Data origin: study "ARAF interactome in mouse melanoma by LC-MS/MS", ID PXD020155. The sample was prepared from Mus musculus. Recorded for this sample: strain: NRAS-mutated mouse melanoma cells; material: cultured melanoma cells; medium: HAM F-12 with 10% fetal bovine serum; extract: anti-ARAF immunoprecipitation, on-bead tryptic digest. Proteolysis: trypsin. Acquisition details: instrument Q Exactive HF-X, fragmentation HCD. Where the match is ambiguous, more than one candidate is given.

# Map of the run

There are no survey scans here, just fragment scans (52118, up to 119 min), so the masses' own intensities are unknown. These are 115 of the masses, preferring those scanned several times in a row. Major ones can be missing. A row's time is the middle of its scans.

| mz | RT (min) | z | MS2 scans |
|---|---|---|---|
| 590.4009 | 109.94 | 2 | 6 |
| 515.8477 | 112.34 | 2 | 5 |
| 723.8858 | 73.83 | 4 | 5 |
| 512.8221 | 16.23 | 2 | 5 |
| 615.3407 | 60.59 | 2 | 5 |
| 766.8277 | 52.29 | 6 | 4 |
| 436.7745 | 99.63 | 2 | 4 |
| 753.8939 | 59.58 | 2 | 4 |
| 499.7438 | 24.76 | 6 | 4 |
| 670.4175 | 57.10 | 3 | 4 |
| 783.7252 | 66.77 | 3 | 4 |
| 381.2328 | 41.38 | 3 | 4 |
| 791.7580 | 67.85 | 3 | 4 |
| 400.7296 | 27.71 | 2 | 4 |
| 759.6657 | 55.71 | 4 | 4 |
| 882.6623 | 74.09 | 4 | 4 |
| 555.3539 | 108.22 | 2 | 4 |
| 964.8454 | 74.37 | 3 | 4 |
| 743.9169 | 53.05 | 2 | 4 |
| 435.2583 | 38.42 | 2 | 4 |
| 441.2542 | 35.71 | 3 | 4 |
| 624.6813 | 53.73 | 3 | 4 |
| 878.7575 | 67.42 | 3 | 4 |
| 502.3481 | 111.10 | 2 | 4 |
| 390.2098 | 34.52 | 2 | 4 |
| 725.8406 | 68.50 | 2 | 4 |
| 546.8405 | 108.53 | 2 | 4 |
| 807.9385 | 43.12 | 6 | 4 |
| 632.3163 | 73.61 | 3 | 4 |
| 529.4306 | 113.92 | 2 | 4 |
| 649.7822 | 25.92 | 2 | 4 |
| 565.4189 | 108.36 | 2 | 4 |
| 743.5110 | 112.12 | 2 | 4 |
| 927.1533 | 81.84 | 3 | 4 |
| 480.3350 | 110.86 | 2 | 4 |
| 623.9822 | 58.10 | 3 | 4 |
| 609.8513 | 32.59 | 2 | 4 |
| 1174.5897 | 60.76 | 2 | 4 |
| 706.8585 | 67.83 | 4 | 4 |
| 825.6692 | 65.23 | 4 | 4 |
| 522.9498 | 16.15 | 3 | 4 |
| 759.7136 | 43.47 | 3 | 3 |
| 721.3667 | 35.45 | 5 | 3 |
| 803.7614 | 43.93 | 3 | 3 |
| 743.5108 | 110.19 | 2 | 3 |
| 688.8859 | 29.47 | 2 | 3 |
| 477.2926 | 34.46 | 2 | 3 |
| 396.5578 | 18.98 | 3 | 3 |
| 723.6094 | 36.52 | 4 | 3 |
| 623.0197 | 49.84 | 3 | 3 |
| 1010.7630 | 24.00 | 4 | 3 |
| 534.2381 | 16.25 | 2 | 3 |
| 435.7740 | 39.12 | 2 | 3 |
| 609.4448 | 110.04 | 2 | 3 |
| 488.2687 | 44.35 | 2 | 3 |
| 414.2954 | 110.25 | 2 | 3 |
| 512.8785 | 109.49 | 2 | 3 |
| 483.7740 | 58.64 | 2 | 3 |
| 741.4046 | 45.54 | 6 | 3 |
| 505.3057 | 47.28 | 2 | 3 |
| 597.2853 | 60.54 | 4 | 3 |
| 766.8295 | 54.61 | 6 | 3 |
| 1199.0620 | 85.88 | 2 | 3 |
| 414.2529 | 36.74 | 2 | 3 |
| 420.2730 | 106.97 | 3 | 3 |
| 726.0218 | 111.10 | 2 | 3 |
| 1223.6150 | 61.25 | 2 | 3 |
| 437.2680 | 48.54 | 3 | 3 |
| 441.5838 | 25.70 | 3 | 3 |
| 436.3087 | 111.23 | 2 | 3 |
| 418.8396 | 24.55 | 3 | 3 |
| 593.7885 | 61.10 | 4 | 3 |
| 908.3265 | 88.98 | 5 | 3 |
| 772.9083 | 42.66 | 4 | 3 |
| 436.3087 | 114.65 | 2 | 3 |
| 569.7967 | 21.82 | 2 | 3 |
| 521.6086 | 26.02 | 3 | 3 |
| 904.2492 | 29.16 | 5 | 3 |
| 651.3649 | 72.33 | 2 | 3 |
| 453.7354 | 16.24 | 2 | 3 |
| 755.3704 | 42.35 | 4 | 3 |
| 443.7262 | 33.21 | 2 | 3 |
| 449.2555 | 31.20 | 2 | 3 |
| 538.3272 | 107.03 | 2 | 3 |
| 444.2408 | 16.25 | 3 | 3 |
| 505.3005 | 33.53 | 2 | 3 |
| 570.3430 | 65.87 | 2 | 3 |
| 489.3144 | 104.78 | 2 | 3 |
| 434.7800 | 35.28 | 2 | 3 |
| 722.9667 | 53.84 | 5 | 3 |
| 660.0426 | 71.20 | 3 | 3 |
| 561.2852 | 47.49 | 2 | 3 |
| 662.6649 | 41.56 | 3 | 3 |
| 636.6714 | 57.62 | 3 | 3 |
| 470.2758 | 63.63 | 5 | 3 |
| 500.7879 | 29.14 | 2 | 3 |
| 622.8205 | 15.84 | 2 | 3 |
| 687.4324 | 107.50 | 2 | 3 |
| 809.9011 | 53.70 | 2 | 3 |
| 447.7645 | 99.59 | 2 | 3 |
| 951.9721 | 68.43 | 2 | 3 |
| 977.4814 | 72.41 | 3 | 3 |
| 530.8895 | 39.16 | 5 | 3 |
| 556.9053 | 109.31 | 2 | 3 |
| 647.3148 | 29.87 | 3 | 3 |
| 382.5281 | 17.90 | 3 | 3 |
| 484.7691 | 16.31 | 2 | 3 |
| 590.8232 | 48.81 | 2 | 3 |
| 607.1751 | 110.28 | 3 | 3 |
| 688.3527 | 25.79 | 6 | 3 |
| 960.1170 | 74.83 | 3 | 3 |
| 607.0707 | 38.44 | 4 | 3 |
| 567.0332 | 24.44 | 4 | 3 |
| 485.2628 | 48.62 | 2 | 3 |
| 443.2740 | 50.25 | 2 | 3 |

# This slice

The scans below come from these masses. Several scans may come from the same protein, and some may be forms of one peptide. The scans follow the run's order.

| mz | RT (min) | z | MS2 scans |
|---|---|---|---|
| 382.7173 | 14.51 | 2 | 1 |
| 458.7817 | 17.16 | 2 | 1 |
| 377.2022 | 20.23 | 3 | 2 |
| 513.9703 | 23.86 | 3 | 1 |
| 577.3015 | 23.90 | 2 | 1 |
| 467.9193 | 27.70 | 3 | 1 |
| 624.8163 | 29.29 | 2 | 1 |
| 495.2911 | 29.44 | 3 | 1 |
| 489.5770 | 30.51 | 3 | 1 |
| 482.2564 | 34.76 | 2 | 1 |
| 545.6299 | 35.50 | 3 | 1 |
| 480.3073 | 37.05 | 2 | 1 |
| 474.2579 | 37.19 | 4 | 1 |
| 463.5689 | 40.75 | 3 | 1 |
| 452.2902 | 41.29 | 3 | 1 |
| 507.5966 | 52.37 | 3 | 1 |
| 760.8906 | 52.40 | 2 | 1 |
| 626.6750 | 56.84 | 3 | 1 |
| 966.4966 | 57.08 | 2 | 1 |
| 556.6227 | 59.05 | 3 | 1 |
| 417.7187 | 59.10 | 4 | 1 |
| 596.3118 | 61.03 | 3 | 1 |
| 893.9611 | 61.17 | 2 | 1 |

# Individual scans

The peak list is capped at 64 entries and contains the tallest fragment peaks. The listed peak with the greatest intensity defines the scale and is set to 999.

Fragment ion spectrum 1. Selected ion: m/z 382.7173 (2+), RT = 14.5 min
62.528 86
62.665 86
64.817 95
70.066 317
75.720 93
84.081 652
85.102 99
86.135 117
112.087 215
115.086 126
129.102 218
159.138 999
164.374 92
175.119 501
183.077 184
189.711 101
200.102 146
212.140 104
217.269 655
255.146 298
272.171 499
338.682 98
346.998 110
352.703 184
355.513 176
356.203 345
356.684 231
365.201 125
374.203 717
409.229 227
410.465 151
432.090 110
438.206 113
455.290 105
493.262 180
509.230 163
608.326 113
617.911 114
Peptide call: RAAGHPR
P(correct): 0.98
Not ruled out: nothing close
Source protein: Membrane-associated guanylate kinase, WW and PDZ domain-containing protein 3 (Magi3, Q9EQJ9)
Labelled peaks: 374.203 = prec-NH3^2; 175.119 = y1; 272.171 = y2; 356.203 = b4; 70.066 = immonium P; 255.146 = y2-NH3; 409.229 = y3; 112.087 = immonium R-NH3; 493.262 = b5; 200.102 = internal AAG; 608.326 = y6

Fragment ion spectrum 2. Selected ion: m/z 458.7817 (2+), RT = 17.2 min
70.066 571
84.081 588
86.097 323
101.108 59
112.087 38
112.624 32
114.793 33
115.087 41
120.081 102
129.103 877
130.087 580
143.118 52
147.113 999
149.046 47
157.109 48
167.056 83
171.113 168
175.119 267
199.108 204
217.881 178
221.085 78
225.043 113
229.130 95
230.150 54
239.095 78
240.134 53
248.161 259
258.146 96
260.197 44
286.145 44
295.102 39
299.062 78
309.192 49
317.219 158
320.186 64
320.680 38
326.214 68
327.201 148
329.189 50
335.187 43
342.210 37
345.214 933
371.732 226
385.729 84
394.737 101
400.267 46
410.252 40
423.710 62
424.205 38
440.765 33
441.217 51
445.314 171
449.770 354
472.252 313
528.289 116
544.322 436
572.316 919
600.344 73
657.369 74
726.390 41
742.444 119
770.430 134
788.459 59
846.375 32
Peptide call: RLSDKGLK
P(correct): 0.95
Not ruled out: nothing close
Source protein: Heterogeneous nuclear ribonucleoprotein U (Hnrnpu, Q8VEK3)
Labelled peaks: 147.113 = y1; 129.103 = y1-H2O; 84.081 = immonium K-NH3; 130.087 = y1-NH3; 86.097 = immonium L/I; 472.252 = b4; 445.314 = y4; 317.219 = y3; 742.444 = y7-H2O; 385.729 = b7^2; 657.369 = b6; 600.344 = b5; 320.186 = b6-H2O^2; 101.108 = immonium K; 329.189 = b6^2; 260.197 = y2; 112.087 = immonium R-NH3

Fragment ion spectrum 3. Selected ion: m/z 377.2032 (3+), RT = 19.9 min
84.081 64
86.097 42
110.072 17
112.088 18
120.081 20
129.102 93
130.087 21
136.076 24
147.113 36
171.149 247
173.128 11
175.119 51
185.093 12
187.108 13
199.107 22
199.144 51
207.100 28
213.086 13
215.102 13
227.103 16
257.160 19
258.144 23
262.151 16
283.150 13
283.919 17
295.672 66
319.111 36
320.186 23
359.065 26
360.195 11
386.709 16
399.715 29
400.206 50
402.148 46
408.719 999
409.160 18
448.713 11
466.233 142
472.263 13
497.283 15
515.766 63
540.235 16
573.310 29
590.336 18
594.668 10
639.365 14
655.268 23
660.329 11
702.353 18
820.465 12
Peptide call: VVDPETGRTR
P(correct): 0.99
Not ruled out: nothing close
Source protein: ADP-ribosylation factor-like protein 6-interacting protein 4 (Arl6ip4, Q9JM93)
Labelled peaks: 408.719 = y7^2; 171.149 = a2; 466.233 = y8^2; 295.672 = y5^2; 515.766 = y9^2; 199.144 = b2; 175.119 = y1; 400.206 = y7-NH3^2; 573.310 = y5-NH3; 399.715 = y7-H2O^2; 199.107 = internal PE-CO; 112.088 = immonium R-NH3; 702.353 = y6-NH3; 590.336 = y5; 227.103 = internal PE; 187.108 = internal VD-CO; 213.086 = internal DP; 215.102 = internal VD; 472.263 = y4-NH3; 185.093 = internal DP-CO; 360.195 = y6^2

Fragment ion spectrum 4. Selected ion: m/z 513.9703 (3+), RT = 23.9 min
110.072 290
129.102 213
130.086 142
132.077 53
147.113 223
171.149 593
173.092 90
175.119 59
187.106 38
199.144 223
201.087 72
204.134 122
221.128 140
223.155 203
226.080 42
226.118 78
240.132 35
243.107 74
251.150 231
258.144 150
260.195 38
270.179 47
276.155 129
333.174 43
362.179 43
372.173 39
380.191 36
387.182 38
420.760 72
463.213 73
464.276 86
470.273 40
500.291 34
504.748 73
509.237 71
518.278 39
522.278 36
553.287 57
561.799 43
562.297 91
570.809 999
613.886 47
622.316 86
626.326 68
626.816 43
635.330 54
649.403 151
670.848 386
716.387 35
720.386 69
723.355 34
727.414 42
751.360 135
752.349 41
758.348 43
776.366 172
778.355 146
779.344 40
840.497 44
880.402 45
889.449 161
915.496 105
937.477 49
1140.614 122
Peptide call: NQAVKERAQGVVLK
P(correct): 0.90
Not ruled out: nothing close
Source protein: Actin-related protein 2/3 complex subunit 5-like protein (Arpc5l, Q9D898)
Labelled peaks: 147.113 = y1; 129.102 = y1-H2O; 649.403 = y12^2; 130.086 = y1-NH3; 243.107 = b2; 613.886 = y11^2; 226.080 = b2-NH3; 260.195 = y2; 500.291 = y9^2
Probable second peptide in the scan: HLEELEEK, 2+, precursor 513.76. Ions: 251.150 = b2; 276.155 = y2; 380.191 = b3; 509.237 = b4; 518.278 = y4; 622.316 = b5; 751.360 = b6; 776.366 = y6; 880.402 = b7; 889.449 = y7

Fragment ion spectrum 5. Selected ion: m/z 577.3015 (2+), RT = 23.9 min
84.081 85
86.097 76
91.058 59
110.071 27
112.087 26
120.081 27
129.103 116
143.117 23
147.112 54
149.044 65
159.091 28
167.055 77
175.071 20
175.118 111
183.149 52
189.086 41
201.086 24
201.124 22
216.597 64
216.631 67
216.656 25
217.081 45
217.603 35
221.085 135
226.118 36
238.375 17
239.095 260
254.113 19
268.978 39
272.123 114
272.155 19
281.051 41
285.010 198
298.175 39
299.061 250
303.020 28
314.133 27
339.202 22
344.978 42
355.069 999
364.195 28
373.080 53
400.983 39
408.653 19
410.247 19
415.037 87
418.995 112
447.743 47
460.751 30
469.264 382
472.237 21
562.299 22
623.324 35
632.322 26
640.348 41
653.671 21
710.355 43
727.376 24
Peptide call: SEPISPPRDR
P(correct): 0.75
Not ruled out: anything else, 0.25
Source protein: Isoform 3 of Myocyte-specific enhancer factor 2A (Mef2a, Q60929-3) (or a close relative), if the peptide is right
Labelled peaks: 469.264 = y8^2; 175.118 = y1; 86.097 = immonium L/I; 217.081 = b2; 710.355 = y6-NH3; 640.348 = y5; 189.086 = a2; 623.324 = y5-NH3; 460.751 = y8-NH3^2; 364.195 = y6^2; 314.133 = b3; 112.087 = immonium R-NH3; 727.376 = y6

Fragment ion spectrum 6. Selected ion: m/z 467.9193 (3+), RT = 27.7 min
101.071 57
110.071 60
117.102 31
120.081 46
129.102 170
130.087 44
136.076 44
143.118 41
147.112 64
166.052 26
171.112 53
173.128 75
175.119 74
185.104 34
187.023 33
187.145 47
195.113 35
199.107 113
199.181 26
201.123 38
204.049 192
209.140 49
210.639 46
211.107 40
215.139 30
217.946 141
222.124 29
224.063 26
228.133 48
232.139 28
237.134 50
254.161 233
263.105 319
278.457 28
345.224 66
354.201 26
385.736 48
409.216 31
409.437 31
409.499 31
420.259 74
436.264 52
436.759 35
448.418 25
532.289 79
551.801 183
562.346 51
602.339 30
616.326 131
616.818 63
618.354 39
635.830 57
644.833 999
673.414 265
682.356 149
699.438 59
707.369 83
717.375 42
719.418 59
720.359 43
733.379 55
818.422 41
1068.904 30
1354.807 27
Peptide call: IGEQRTGSEVIGR
P(correct): 0.99
Not ruled out: nothing close
Source protein: TRIO and F-actin-binding protein (Triobp, Q99KW3)
Labelled peaks: 644.833 = y12^2; 551.801 = y10^2; 616.326 = y11^2; 175.119 = y1; 345.224 = y3; 101.071 = immonium Q; 635.830 = y12-H2O^2; 171.112 = b2; 143.118 = a2; 232.139 = y2

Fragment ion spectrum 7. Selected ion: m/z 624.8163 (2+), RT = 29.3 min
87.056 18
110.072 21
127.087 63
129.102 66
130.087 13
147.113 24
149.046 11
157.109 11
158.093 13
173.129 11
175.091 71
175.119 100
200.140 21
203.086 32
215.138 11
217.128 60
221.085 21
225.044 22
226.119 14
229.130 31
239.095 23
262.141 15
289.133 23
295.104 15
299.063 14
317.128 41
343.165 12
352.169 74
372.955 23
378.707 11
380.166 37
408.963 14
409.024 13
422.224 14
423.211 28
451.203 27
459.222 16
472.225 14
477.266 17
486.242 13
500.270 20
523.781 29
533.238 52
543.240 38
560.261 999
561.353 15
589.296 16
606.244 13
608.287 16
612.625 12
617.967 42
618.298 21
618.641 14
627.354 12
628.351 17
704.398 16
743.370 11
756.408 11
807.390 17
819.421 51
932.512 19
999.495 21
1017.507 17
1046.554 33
Peptide call: AMNLDQVSKDK
P(correct): 0.99
Not ruled out: nothing close
Source protein: Transcriptional enhancer factor TEF-5 (Tead3, P70210)
Labelled peaks: 175.091 = a2; 129.102 = y1-H2O; 819.421 = y7; 317.128 = b3; 543.240 = b10-NH3^2; 1046.554 = y9; 203.086 = b2; 523.781 = y9^2; 147.113 = y1; 289.133 = a3; 932.512 = y8; 87.056 = immonium N; 477.266 = y4; 704.398 = y6; 589.296 = y10^2; 262.141 = y2; 130.087 = y1-NH3

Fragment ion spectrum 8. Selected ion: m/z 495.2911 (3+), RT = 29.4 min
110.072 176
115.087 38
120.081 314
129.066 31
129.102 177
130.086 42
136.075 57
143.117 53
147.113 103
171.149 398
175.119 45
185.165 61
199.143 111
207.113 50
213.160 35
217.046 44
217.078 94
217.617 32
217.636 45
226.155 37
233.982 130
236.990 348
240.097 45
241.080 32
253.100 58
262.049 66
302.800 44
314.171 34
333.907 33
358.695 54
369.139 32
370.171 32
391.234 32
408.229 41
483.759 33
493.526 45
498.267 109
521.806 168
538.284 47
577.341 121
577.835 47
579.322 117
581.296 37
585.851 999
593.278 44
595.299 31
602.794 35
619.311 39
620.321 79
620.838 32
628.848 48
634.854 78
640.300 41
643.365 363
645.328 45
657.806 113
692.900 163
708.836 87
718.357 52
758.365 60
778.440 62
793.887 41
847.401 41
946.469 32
Compared with scan 3, this peptide measures about 354.26 Da heavier. Recurring here: scan 3's b2. Moved by the same mass, divided by the ion's charge: scan 3's y7^2 to 585.851 (y10^2 here), y8^2 to 643.365 (y11^2 here), y9^2 to 692.900 (y12^2 here).
Peptide call: VVDPETGRTRLIK
P(correct): 0.90
Not ruled out: nothing close
Source protein: ADP-ribosylation factor-like protein 6-interacting protein 4 (Arl6ip4, Q9JM93)
Labelled peaks: 585.851 = y10^2; 171.149 = a2; 643.365 = y11^2; 129.102 = y1-H2O; 692.900 = y12^2; 577.341 = y10-NH3^2; 199.143 = b2; 147.113 = y1; 634.854 = y11-NH3^2; 130.086 = y1-NH3; 314.171 = b3

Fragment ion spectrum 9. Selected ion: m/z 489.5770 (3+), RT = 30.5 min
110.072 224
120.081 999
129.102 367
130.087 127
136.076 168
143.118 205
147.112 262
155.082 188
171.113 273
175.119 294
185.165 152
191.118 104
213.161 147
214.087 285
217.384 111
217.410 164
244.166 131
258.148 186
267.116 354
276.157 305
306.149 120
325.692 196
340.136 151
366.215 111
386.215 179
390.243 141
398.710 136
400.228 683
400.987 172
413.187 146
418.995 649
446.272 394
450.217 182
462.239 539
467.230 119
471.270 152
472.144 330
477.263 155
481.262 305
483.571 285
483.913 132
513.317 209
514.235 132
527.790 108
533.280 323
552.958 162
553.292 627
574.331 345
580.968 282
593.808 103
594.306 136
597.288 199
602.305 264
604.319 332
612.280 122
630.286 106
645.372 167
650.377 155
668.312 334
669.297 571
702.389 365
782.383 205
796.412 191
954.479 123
Peptide call: QATRGDGLAFQM(ox)R
P(correct): 0.90
Not ruled out: nothing close
Source protein: ADP-ribosylation factor-like protein 6-interacting protein 4 (Arl6ip4, Q9JM93)
Labelled peaks: 120.081 = immonium F; 669.297 = b7-NH3; 668.312 = y5; 604.319 = y5-CH4SO; 533.280 = y4-CH4SO; 175.119 = y1; 483.571 = prec-H2O^3; 782.383 = b8-NH3; 597.288 = y4; 450.217 = y3; 386.215 = y3-CH4SO; 612.280 = b6-NH3; 306.149 = b6-H2O^2

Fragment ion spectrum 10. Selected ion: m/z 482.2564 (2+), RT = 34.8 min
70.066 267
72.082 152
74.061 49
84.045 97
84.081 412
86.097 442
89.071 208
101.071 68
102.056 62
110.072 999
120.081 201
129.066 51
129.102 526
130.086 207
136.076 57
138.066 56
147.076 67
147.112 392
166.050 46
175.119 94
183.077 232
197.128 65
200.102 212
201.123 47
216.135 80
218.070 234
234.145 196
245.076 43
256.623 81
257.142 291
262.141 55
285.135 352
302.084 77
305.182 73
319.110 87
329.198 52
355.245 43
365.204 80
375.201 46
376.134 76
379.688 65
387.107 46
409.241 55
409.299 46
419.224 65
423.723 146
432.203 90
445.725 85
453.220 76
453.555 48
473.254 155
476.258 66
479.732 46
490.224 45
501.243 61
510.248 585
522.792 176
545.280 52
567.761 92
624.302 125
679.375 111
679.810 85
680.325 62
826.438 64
Peptide call: HFFLNASK
P(correct): 0.99
Not ruled out: nothing close
Source protein: HSR domain-containing protein (LOC100041057, A0AAG1F914)
Labelled peaks: 110.072 = immonium H; 129.102 = y1-H2O; 86.097 = immonium L/I; 84.081 = immonium K-NH3; 147.112 = y1; 285.135 = b2; 257.142 = a2; 130.086 = y1-NH3; 120.081 = immonium F; 234.145 = y2; 473.254 = prec-H2O^2; 679.375 = y6; 432.203 = b3; 216.135 = y2-H2O; 305.182 = y3; 419.224 = y4; 826.438 = y7; 545.280 = b4; 375.201 = internal FLN

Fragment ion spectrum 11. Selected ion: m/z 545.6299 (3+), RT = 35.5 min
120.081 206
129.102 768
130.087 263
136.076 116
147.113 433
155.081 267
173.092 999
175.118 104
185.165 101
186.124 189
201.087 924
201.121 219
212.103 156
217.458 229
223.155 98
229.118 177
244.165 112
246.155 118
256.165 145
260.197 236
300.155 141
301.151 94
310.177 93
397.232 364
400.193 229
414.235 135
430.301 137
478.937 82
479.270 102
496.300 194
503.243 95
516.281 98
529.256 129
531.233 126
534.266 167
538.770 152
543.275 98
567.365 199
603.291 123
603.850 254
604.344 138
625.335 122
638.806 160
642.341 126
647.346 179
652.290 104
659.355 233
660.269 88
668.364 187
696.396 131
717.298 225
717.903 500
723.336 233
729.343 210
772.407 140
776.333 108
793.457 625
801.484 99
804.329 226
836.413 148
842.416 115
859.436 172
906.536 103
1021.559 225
Peptide call: AEVEGKDLPEHAVLK
P(correct): 0.99
Not ruled out: nothing close
Source protein: Heterogeneous nuclear ribonucleoprotein U (Hnrnpu, Q8VEK3)
Labelled peaks: 173.092 = a2; 201.087 = b2; 129.102 = y1-H2O; 793.457 = y7; 717.903 = y13^2; 147.113 = y1; 397.232 = y7^2; 130.087 = y1-NH3; 603.850 = y11^2; 260.197 = y2; 659.355 = y12-H2O^2; 1021.559 = y9; 201.121 = internal EV-CO; 729.343 = b7; 567.365 = y5; 186.124 = internal GK; 668.364 = y12^2; 647.346 = internal PEHAVL; 229.118 = internal EV; 534.266 = internal PEHAV; 638.806 = b12^2; 300.155 = b3; 430.301 = y4; 414.235 = internal VEGK; 696.396 = y6; 603.291 = b11^2; 842.416 = b8; 906.536 = y8; 479.270 = y13^3 iso1; 301.151 = internal GKD; 478.937 = y13^3
Probable second peptide in the scan: RDQMEGSPNSSESFEHIAR, 4+, precursor 545.00. Ions: 175.118 = y1; 246.155 = y2; 400.193 = b3; 496.300 = y4; 531.233 = b4; 717.298 = b6; 772.407 = y6; 804.329 = b7; 859.436 = y7

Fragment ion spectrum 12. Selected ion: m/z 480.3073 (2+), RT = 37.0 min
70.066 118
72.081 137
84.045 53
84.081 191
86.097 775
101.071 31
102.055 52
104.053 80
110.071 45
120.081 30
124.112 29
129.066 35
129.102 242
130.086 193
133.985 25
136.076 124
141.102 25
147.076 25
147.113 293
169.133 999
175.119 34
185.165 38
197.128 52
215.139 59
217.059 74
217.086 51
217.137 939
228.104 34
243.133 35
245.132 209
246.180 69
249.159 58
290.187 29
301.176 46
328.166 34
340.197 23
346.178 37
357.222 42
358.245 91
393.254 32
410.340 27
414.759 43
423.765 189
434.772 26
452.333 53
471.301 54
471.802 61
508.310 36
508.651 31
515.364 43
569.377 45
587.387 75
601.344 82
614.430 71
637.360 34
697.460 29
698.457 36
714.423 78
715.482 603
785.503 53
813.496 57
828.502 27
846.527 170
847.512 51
Peptide call: LMTVRIVK
P(correct): 0.99
Not ruled out: nothing close
Source protein: Small ribosomal subunit protein uS7 (Rps5, P97461)
Labelled peaks: 217.137 = a2; 86.097 = immonium L/I; 715.482 = y6; 147.113 = y1; 129.102 = y1-H2O; 245.132 = b2; 130.086 = y1-NH3; 84.081 = immonium K-NH3; 423.765 = y7^2; 846.527 = y7; 72.081 = immonium V; 358.245 = y6^2; 601.344 = b5; 104.053 = immonium M; 714.423 = b6; 614.430 = y5; 246.180 = y2; 471.802 = prec-NH3^2; 813.496 = b7; 471.301 = prec-H2O^2; 785.503 = a7; 301.176 = b5^2; 515.364 = y4; 414.759 = y7-H2O^2; 357.222 = internal TVR; 346.178 = b3; 698.457 = y6-NH3; 328.166 = b3-H2O; 697.460 = y6-H2O; 828.502 = y7-H2O

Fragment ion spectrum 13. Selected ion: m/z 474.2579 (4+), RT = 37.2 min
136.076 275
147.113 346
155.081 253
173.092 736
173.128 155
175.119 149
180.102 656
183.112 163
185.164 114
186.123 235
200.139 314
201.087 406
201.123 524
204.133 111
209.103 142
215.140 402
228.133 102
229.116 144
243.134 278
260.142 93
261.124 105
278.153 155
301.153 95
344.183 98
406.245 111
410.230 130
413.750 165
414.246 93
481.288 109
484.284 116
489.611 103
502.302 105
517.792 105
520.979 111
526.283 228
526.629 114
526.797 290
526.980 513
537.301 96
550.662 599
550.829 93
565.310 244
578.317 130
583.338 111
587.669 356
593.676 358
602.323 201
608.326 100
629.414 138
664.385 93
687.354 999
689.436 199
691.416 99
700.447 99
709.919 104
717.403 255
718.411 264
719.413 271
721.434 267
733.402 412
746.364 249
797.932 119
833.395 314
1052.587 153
Against scan 11, the neutral mass is about 259.13 Da heavier. Shared peaks include scan 11's b2 and y1. Moved by the same mass, divided by the ion's charge: that scan's y4 to 689.436 (y6 here), y7 to 1052.587 (y9 here), y7^2 to 526.797 (y9^2 here), y11^2 to 733.402 (y13^2 here), y12^2 to 797.932 (y14^2 here).
Peptide call: AEVEGKDLPEHAVLKMK
P(correct): 0.99
Not ruled out: nothing close
Source protein: Heterogeneous nuclear ribonucleoprotein U (Hnrnpu, Q8VEK3)
Labelled peaks: 173.092 = a2; 733.402 = y13^2; 201.087 = b2; 147.113 = y1; 526.797 = y9^2; 565.310 = y15^3; 689.436 = y6; 413.750 = y7^2; 278.153 = y2; 1052.587 = y9; 797.932 = y14^2; 406.245 = y3; 583.338 = y10^2; 517.792 = y9-H2O^2; 502.302 = y4-NH3; 261.124 = y2-NH3; 608.326 = y16^3; 260.142 = y2-H2O

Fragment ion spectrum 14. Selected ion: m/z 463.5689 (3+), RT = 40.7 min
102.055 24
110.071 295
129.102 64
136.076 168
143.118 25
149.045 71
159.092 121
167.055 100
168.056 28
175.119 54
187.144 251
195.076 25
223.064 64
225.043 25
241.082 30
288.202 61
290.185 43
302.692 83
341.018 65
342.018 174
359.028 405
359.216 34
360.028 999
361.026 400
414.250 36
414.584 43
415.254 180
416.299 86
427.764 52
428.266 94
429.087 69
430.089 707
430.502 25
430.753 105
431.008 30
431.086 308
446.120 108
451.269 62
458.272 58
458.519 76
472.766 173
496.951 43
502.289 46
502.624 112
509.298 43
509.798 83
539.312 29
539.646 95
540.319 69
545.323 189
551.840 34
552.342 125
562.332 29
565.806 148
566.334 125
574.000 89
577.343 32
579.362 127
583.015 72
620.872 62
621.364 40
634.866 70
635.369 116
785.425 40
Peptide call: EEWDARQSVIR
P(correct): 0.90
Not ruled out: nothing close
Source protein: ADP-ribosylation factor-like protein 6-interacting protein 4 (Arl6ip4, Q9JM93)
Labelled peaks: 415.254 = y7^2; 472.766 = y8^2; 565.806 = y9^2; 159.092 = immonium W; 288.202 = y2; 175.119 = y1; 241.082 = b2-H2O; 102.055 = a1

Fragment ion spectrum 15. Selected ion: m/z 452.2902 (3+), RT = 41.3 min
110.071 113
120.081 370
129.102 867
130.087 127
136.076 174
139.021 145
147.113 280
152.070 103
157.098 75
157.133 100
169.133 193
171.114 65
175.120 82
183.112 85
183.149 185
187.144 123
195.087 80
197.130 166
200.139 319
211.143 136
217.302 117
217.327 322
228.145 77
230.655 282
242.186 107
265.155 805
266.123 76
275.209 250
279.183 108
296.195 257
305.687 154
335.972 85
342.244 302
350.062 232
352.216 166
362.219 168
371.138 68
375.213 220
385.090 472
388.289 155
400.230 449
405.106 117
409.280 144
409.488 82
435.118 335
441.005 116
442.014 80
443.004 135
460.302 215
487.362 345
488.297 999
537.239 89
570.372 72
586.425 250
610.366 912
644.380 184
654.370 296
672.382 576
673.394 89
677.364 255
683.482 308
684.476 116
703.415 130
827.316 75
Peptide call: ARFLPSPVVIKK
P(correct): 0.99
Not ruled out: nothing close
Source protein: Cullin-3 (Cul3, Q9JLV5)
Labelled peaks: 488.297 = b4; 129.102 = y1-H2O; 672.382 = b6; 120.081 = immonium F; 487.362 = y4; 683.482 = y6; 342.244 = y6^2; 654.370 = b6-H2O; 147.113 = y1; 296.195 = internal PVV; 586.425 = y5; 275.209 = y2; 375.213 = b3; 460.302 = a4; 388.289 = y3; 409.280 = internal PVVI; 130.087 = y1-NH3; 228.145 = b2

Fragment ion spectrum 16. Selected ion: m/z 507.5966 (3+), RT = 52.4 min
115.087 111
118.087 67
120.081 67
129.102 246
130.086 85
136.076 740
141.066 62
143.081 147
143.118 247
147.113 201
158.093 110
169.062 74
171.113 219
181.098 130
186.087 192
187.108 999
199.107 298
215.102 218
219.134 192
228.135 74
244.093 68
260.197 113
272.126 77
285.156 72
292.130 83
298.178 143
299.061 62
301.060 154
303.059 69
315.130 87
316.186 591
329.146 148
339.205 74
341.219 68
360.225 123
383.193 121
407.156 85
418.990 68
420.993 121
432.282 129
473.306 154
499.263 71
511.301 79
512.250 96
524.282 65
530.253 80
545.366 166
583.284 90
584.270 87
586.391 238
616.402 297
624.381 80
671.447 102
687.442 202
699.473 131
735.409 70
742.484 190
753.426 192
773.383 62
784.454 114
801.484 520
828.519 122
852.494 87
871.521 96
Peptide call: YQDVYVELNHIK
P(correct): 0.99
Not ruled out: nothing close
Source protein: TRIO and F-actin-binding protein (Triobp, Q99KW3)
Labelled peaks: 136.076 = immonium Y; 129.102 = y1-H2O; 147.113 = y1; 753.426 = y6; 260.197 = y2; 852.494 = y7; 130.086 = y1-NH3; 407.156 = b3; 292.130 = b2; 624.381 = y5; 511.301 = y4; 735.409 = y6-H2O
Probable second peptide in the scan: AAEAAINILK, 2+, precursor 507.30. Ions: 143.081 = b2; 272.126 = b3; 671.447 = y6; 742.484 = y7; 871.521 = y8

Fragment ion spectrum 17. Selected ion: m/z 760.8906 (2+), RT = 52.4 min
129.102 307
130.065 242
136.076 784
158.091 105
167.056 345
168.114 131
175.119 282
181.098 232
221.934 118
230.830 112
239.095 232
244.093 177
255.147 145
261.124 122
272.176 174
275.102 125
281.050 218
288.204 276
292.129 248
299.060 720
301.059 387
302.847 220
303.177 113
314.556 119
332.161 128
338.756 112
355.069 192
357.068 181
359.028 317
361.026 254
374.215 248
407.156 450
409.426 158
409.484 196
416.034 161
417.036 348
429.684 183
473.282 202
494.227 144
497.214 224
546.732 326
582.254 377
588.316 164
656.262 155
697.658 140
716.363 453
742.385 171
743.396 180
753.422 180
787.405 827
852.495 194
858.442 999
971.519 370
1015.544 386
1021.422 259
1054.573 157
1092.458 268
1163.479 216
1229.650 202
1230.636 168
Same neutral mass as scan 16, at another charge and at about the same time. The peaks in common include scan 16's b2, b3, y6 and y7.
Peptide call: YQDVYVELNHIK
P(correct): 0.90
Not ruled out: nothing close
Source protein: TRIO and F-actin-binding protein (Triobp, Q99KW3)
Labelled peaks: 136.076 = immonium Y; 407.156 = b3; 1015.544 = y8; 129.102 = y1-H2O; 292.129 = b2; 1229.650 = y10; 852.495 = y7; 753.422 = y6; 275.102 = b2-NH3
Probable second peptide in the scan: ADRDESSPYAAM(ox)LAAQDVAQR, 3+, precursor 761.02. Ions: 175.119 = y1; 303.177 = y2; 374.215 = y3; 473.282 = y4; 716.363 = y6; 787.405 = y7; 858.442 = y8; 971.519 = y9; 1021.422 = b9; 1092.458 = b10

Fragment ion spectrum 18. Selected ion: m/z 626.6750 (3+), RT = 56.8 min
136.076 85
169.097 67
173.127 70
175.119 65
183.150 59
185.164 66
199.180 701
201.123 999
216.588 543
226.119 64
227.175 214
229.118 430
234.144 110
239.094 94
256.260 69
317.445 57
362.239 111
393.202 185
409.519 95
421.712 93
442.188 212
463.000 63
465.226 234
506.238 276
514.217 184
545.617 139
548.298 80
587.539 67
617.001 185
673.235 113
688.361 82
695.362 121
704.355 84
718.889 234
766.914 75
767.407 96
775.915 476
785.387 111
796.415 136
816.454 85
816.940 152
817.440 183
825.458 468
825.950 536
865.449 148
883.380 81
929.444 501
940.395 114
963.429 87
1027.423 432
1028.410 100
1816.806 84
Peptide call: DIVNGLRSVQTFADKSK
P(correct): 0.99
Not ruled out: nothing close
Source protein: Isoform 2 of F-actin-capping protein subunit beta (Capzb, P47757-2) (or a close relative)
Labelled peaks: 201.123 = a2; 775.915 = y14^2; 825.458 = y15^2; 229.118 = b2; 718.889 = y13^2; 817.440 = y15-NH3^2 iso1; 816.940 = y15-NH3^2; 796.415 = y7; 695.362 = y6; 362.239 = y3; 234.144 = y2; 767.407 = y14-NH3^2; 816.454 = y15-H2O^2; 548.298 = y5; 766.914 = y14-H2O^2

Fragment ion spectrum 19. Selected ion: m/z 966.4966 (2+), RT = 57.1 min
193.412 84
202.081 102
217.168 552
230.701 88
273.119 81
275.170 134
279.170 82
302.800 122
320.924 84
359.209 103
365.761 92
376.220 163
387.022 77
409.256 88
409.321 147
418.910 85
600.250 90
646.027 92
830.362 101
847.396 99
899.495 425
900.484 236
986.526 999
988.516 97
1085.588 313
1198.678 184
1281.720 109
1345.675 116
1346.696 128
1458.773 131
Peptide call: SNSGQLM(ox)LVSPQQAVTGAK
P(correct): 0.90
Not ruled out: nothing close
Source protein: Transcription initiation factor TFIID subunit 4B (Taf4b, G5E8Z2)
Labelled peaks: 986.526 = y10; 899.495 = y9; 1085.588 = y11; 1198.678 = y12; 376.220 = y4; 275.170 = y3; 1458.773 = y14; 1281.720 = y13-CH4SO; 202.081 = b2; 830.362 = b8-NH3; 847.396 = b8; 273.119 = internal SGQ

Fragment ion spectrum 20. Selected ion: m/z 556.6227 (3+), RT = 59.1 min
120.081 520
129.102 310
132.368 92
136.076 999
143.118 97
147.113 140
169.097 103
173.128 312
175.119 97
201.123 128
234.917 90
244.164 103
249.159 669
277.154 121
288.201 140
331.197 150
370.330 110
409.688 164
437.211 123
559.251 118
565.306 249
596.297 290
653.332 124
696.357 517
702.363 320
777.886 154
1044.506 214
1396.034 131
Peptide call: LYSLFNDIHKFRD
P(correct): 0.99
Not ruled out: nothing close
Source protein: CCN family member 1 (Ccn1, P18406)
Labelled peaks: 136.076 = immonium Y; 249.159 = a2; 120.081 = immonium F; 696.357 = y11^2; 702.363 = y5; 173.128 = internal SL-CO; 596.297 = y9^2; 565.306 = y4; 1044.506 = y8; 777.886 = y12^2; 201.123 = internal SL; 437.211 = y3; 277.154 = b2

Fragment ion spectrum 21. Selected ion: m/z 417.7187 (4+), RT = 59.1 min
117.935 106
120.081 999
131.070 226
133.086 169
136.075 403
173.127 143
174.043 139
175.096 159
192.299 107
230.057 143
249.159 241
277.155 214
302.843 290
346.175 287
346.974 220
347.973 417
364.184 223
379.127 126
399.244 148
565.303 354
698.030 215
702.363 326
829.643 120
The same neutral mass as scan 20, at another charge and at about the same time. Shared peaks include scan 20's b2, y4 and y5.
Peptide call: LYSLFNDIHKFRD
P(correct): 0.90
Not ruled out: nothing close
Source protein: CCN family member 1 (Ccn1, P18406)
Labelled peaks: 120.081 = immonium F; 136.075 = immonium Y; 565.303 = y4; 702.363 = y5; 346.175 = b3-H2O; 249.159 = a2; 364.184 = b3; 277.155 = b2

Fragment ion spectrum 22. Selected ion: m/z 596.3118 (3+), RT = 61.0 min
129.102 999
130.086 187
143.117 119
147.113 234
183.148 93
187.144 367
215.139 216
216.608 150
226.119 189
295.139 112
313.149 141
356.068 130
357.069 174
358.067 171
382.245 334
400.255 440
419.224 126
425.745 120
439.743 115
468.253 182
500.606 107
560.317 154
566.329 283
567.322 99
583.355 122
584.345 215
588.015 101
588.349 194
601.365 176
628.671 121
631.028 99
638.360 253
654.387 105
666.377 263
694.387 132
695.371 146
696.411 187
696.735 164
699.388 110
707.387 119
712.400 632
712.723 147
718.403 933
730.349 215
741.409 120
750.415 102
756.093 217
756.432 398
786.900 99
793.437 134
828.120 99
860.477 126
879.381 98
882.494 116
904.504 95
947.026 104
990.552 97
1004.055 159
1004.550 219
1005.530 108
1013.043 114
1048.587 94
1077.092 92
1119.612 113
Peptide call: TLLPLELQDDGSDSRK
P(correct): 0.90
Not ruled out: nothing close
Source protein: Vacuolar protein sorting-associated protein 72 homolog (Vps72, Q62481)
Labelled peaks: 129.102 = y1-H2O; 187.144 = a2; 147.113 = y1; 215.139 = b2; 730.349 = y13^2; 130.086 = y1-NH3; 786.900 = y14^2; 879.381 = y8

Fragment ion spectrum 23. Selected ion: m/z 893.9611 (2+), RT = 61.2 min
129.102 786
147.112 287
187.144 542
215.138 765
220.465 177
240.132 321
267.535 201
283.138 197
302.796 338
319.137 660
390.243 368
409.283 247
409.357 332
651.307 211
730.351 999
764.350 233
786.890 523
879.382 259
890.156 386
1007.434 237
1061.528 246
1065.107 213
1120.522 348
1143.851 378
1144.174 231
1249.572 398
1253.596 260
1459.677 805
Same neutral mass as scan 22, in a different charge state and at about the same time. Recurring here: scan 22's b2, y1, y8, y13^2 and y14^2.
Peptide call: TLLPLELQDDGSDSRK
P(correct): 0.99
Not ruled out: nothing close
Source protein: Vacuolar protein sorting-associated protein 72 homolog (Vps72, Q62481)
Labelled peaks: 730.351 = y13^2; 1459.677 = y13; 129.102 = y1-H2O; 215.138 = b2; 187.144 = a2; 786.890 = y14^2; 1249.572 = y11; 390.243 = y3; 1120.522 = y10; 147.112 = y1; 879.382 = y8; 1007.434 = y9; 764.350 = y7

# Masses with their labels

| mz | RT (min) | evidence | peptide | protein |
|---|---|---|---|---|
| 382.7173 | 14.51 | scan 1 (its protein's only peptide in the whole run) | RAAGHPR | Magi3 (rests on one peptide) |
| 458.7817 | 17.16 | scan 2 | RLSDKGLK | Hnrnpu |
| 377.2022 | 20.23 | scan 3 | VVDPETGRTR | Arl6ip4 |
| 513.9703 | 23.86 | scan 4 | NQAVKERAQGVVLK | Arpc5l |
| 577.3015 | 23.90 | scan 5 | SEPISPPRDR (uncertain) | Mef2a (or a close relative), if the peptide is right |
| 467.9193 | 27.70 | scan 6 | IGEQRTGSEVIGR | Triobp |
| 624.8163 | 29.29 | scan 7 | AMNLDQVSKDK | Tead3 |
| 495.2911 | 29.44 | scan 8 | VVDPETGRTRLIK | Arl6ip4 |
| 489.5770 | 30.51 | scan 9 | QATRGDGLAFQM(ox)R | Arl6ip4 |
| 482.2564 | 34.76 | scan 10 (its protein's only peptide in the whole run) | HFFLNASK | HSR domain-containing protein (A0AAG1F914) (rests on one peptide) |
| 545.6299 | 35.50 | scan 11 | AEVEGKDLPEHAVLK | Hnrnpu |
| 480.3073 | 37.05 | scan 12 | LMTVRIVK | Rps5 |
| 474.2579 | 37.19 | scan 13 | AEVEGKDLPEHAVLKMK | Hnrnpu |
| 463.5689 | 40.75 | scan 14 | EEWDARQSVIR | Arl6ip4 |
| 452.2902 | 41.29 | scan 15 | ARFLPSPVVIKK | Cul3 |
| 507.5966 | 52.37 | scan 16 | YQDVYVELNHIK | Triobp |
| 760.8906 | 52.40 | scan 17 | YQDVYVELNHIK | Triobp |
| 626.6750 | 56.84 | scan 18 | DIVNGLRSVQTFADKSK | Capzb (or a close relative) |
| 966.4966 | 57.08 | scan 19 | SNSGQLM(ox)LVSPQQAVTGAK | Taf4b |
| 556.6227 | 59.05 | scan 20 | LYSLFNDIHKFRD | Ccn1 |
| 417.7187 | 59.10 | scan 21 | LYSLFNDIHKFRD | Ccn1 |
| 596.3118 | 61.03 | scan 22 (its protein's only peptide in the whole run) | TLLPLELQDDGSDSRK | Vps72 (rests on one peptide) |
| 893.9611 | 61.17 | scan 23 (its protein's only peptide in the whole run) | TLLPLELQDDGSDSRK | Vps72 (rests on one peptide) |

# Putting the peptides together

- Scans 2, 11 and 13: 3 peptides of Heterogeneous nuclear ribonucleoprotein U (Hnrnpu, Q8VEK3). These scans cover residues 24-31 and 597-613 of its 800 residues.
- Scans 3, 8, 9 and 14: 4 peptides of ADP-ribosylation factor-like protein 6-interacting protein 4 (Arl6ip4, Q9JM93). These scans cover residues 167-177, 179-191 and 212-224 of its 229 residues.
- Scans 6, 16 and 17: 2 peptides of TRIO and F-actin-binding protein (Triobp, Q99KW3). These scans cover residues 1567-1579 and 1970-1981 of its 2014 residues.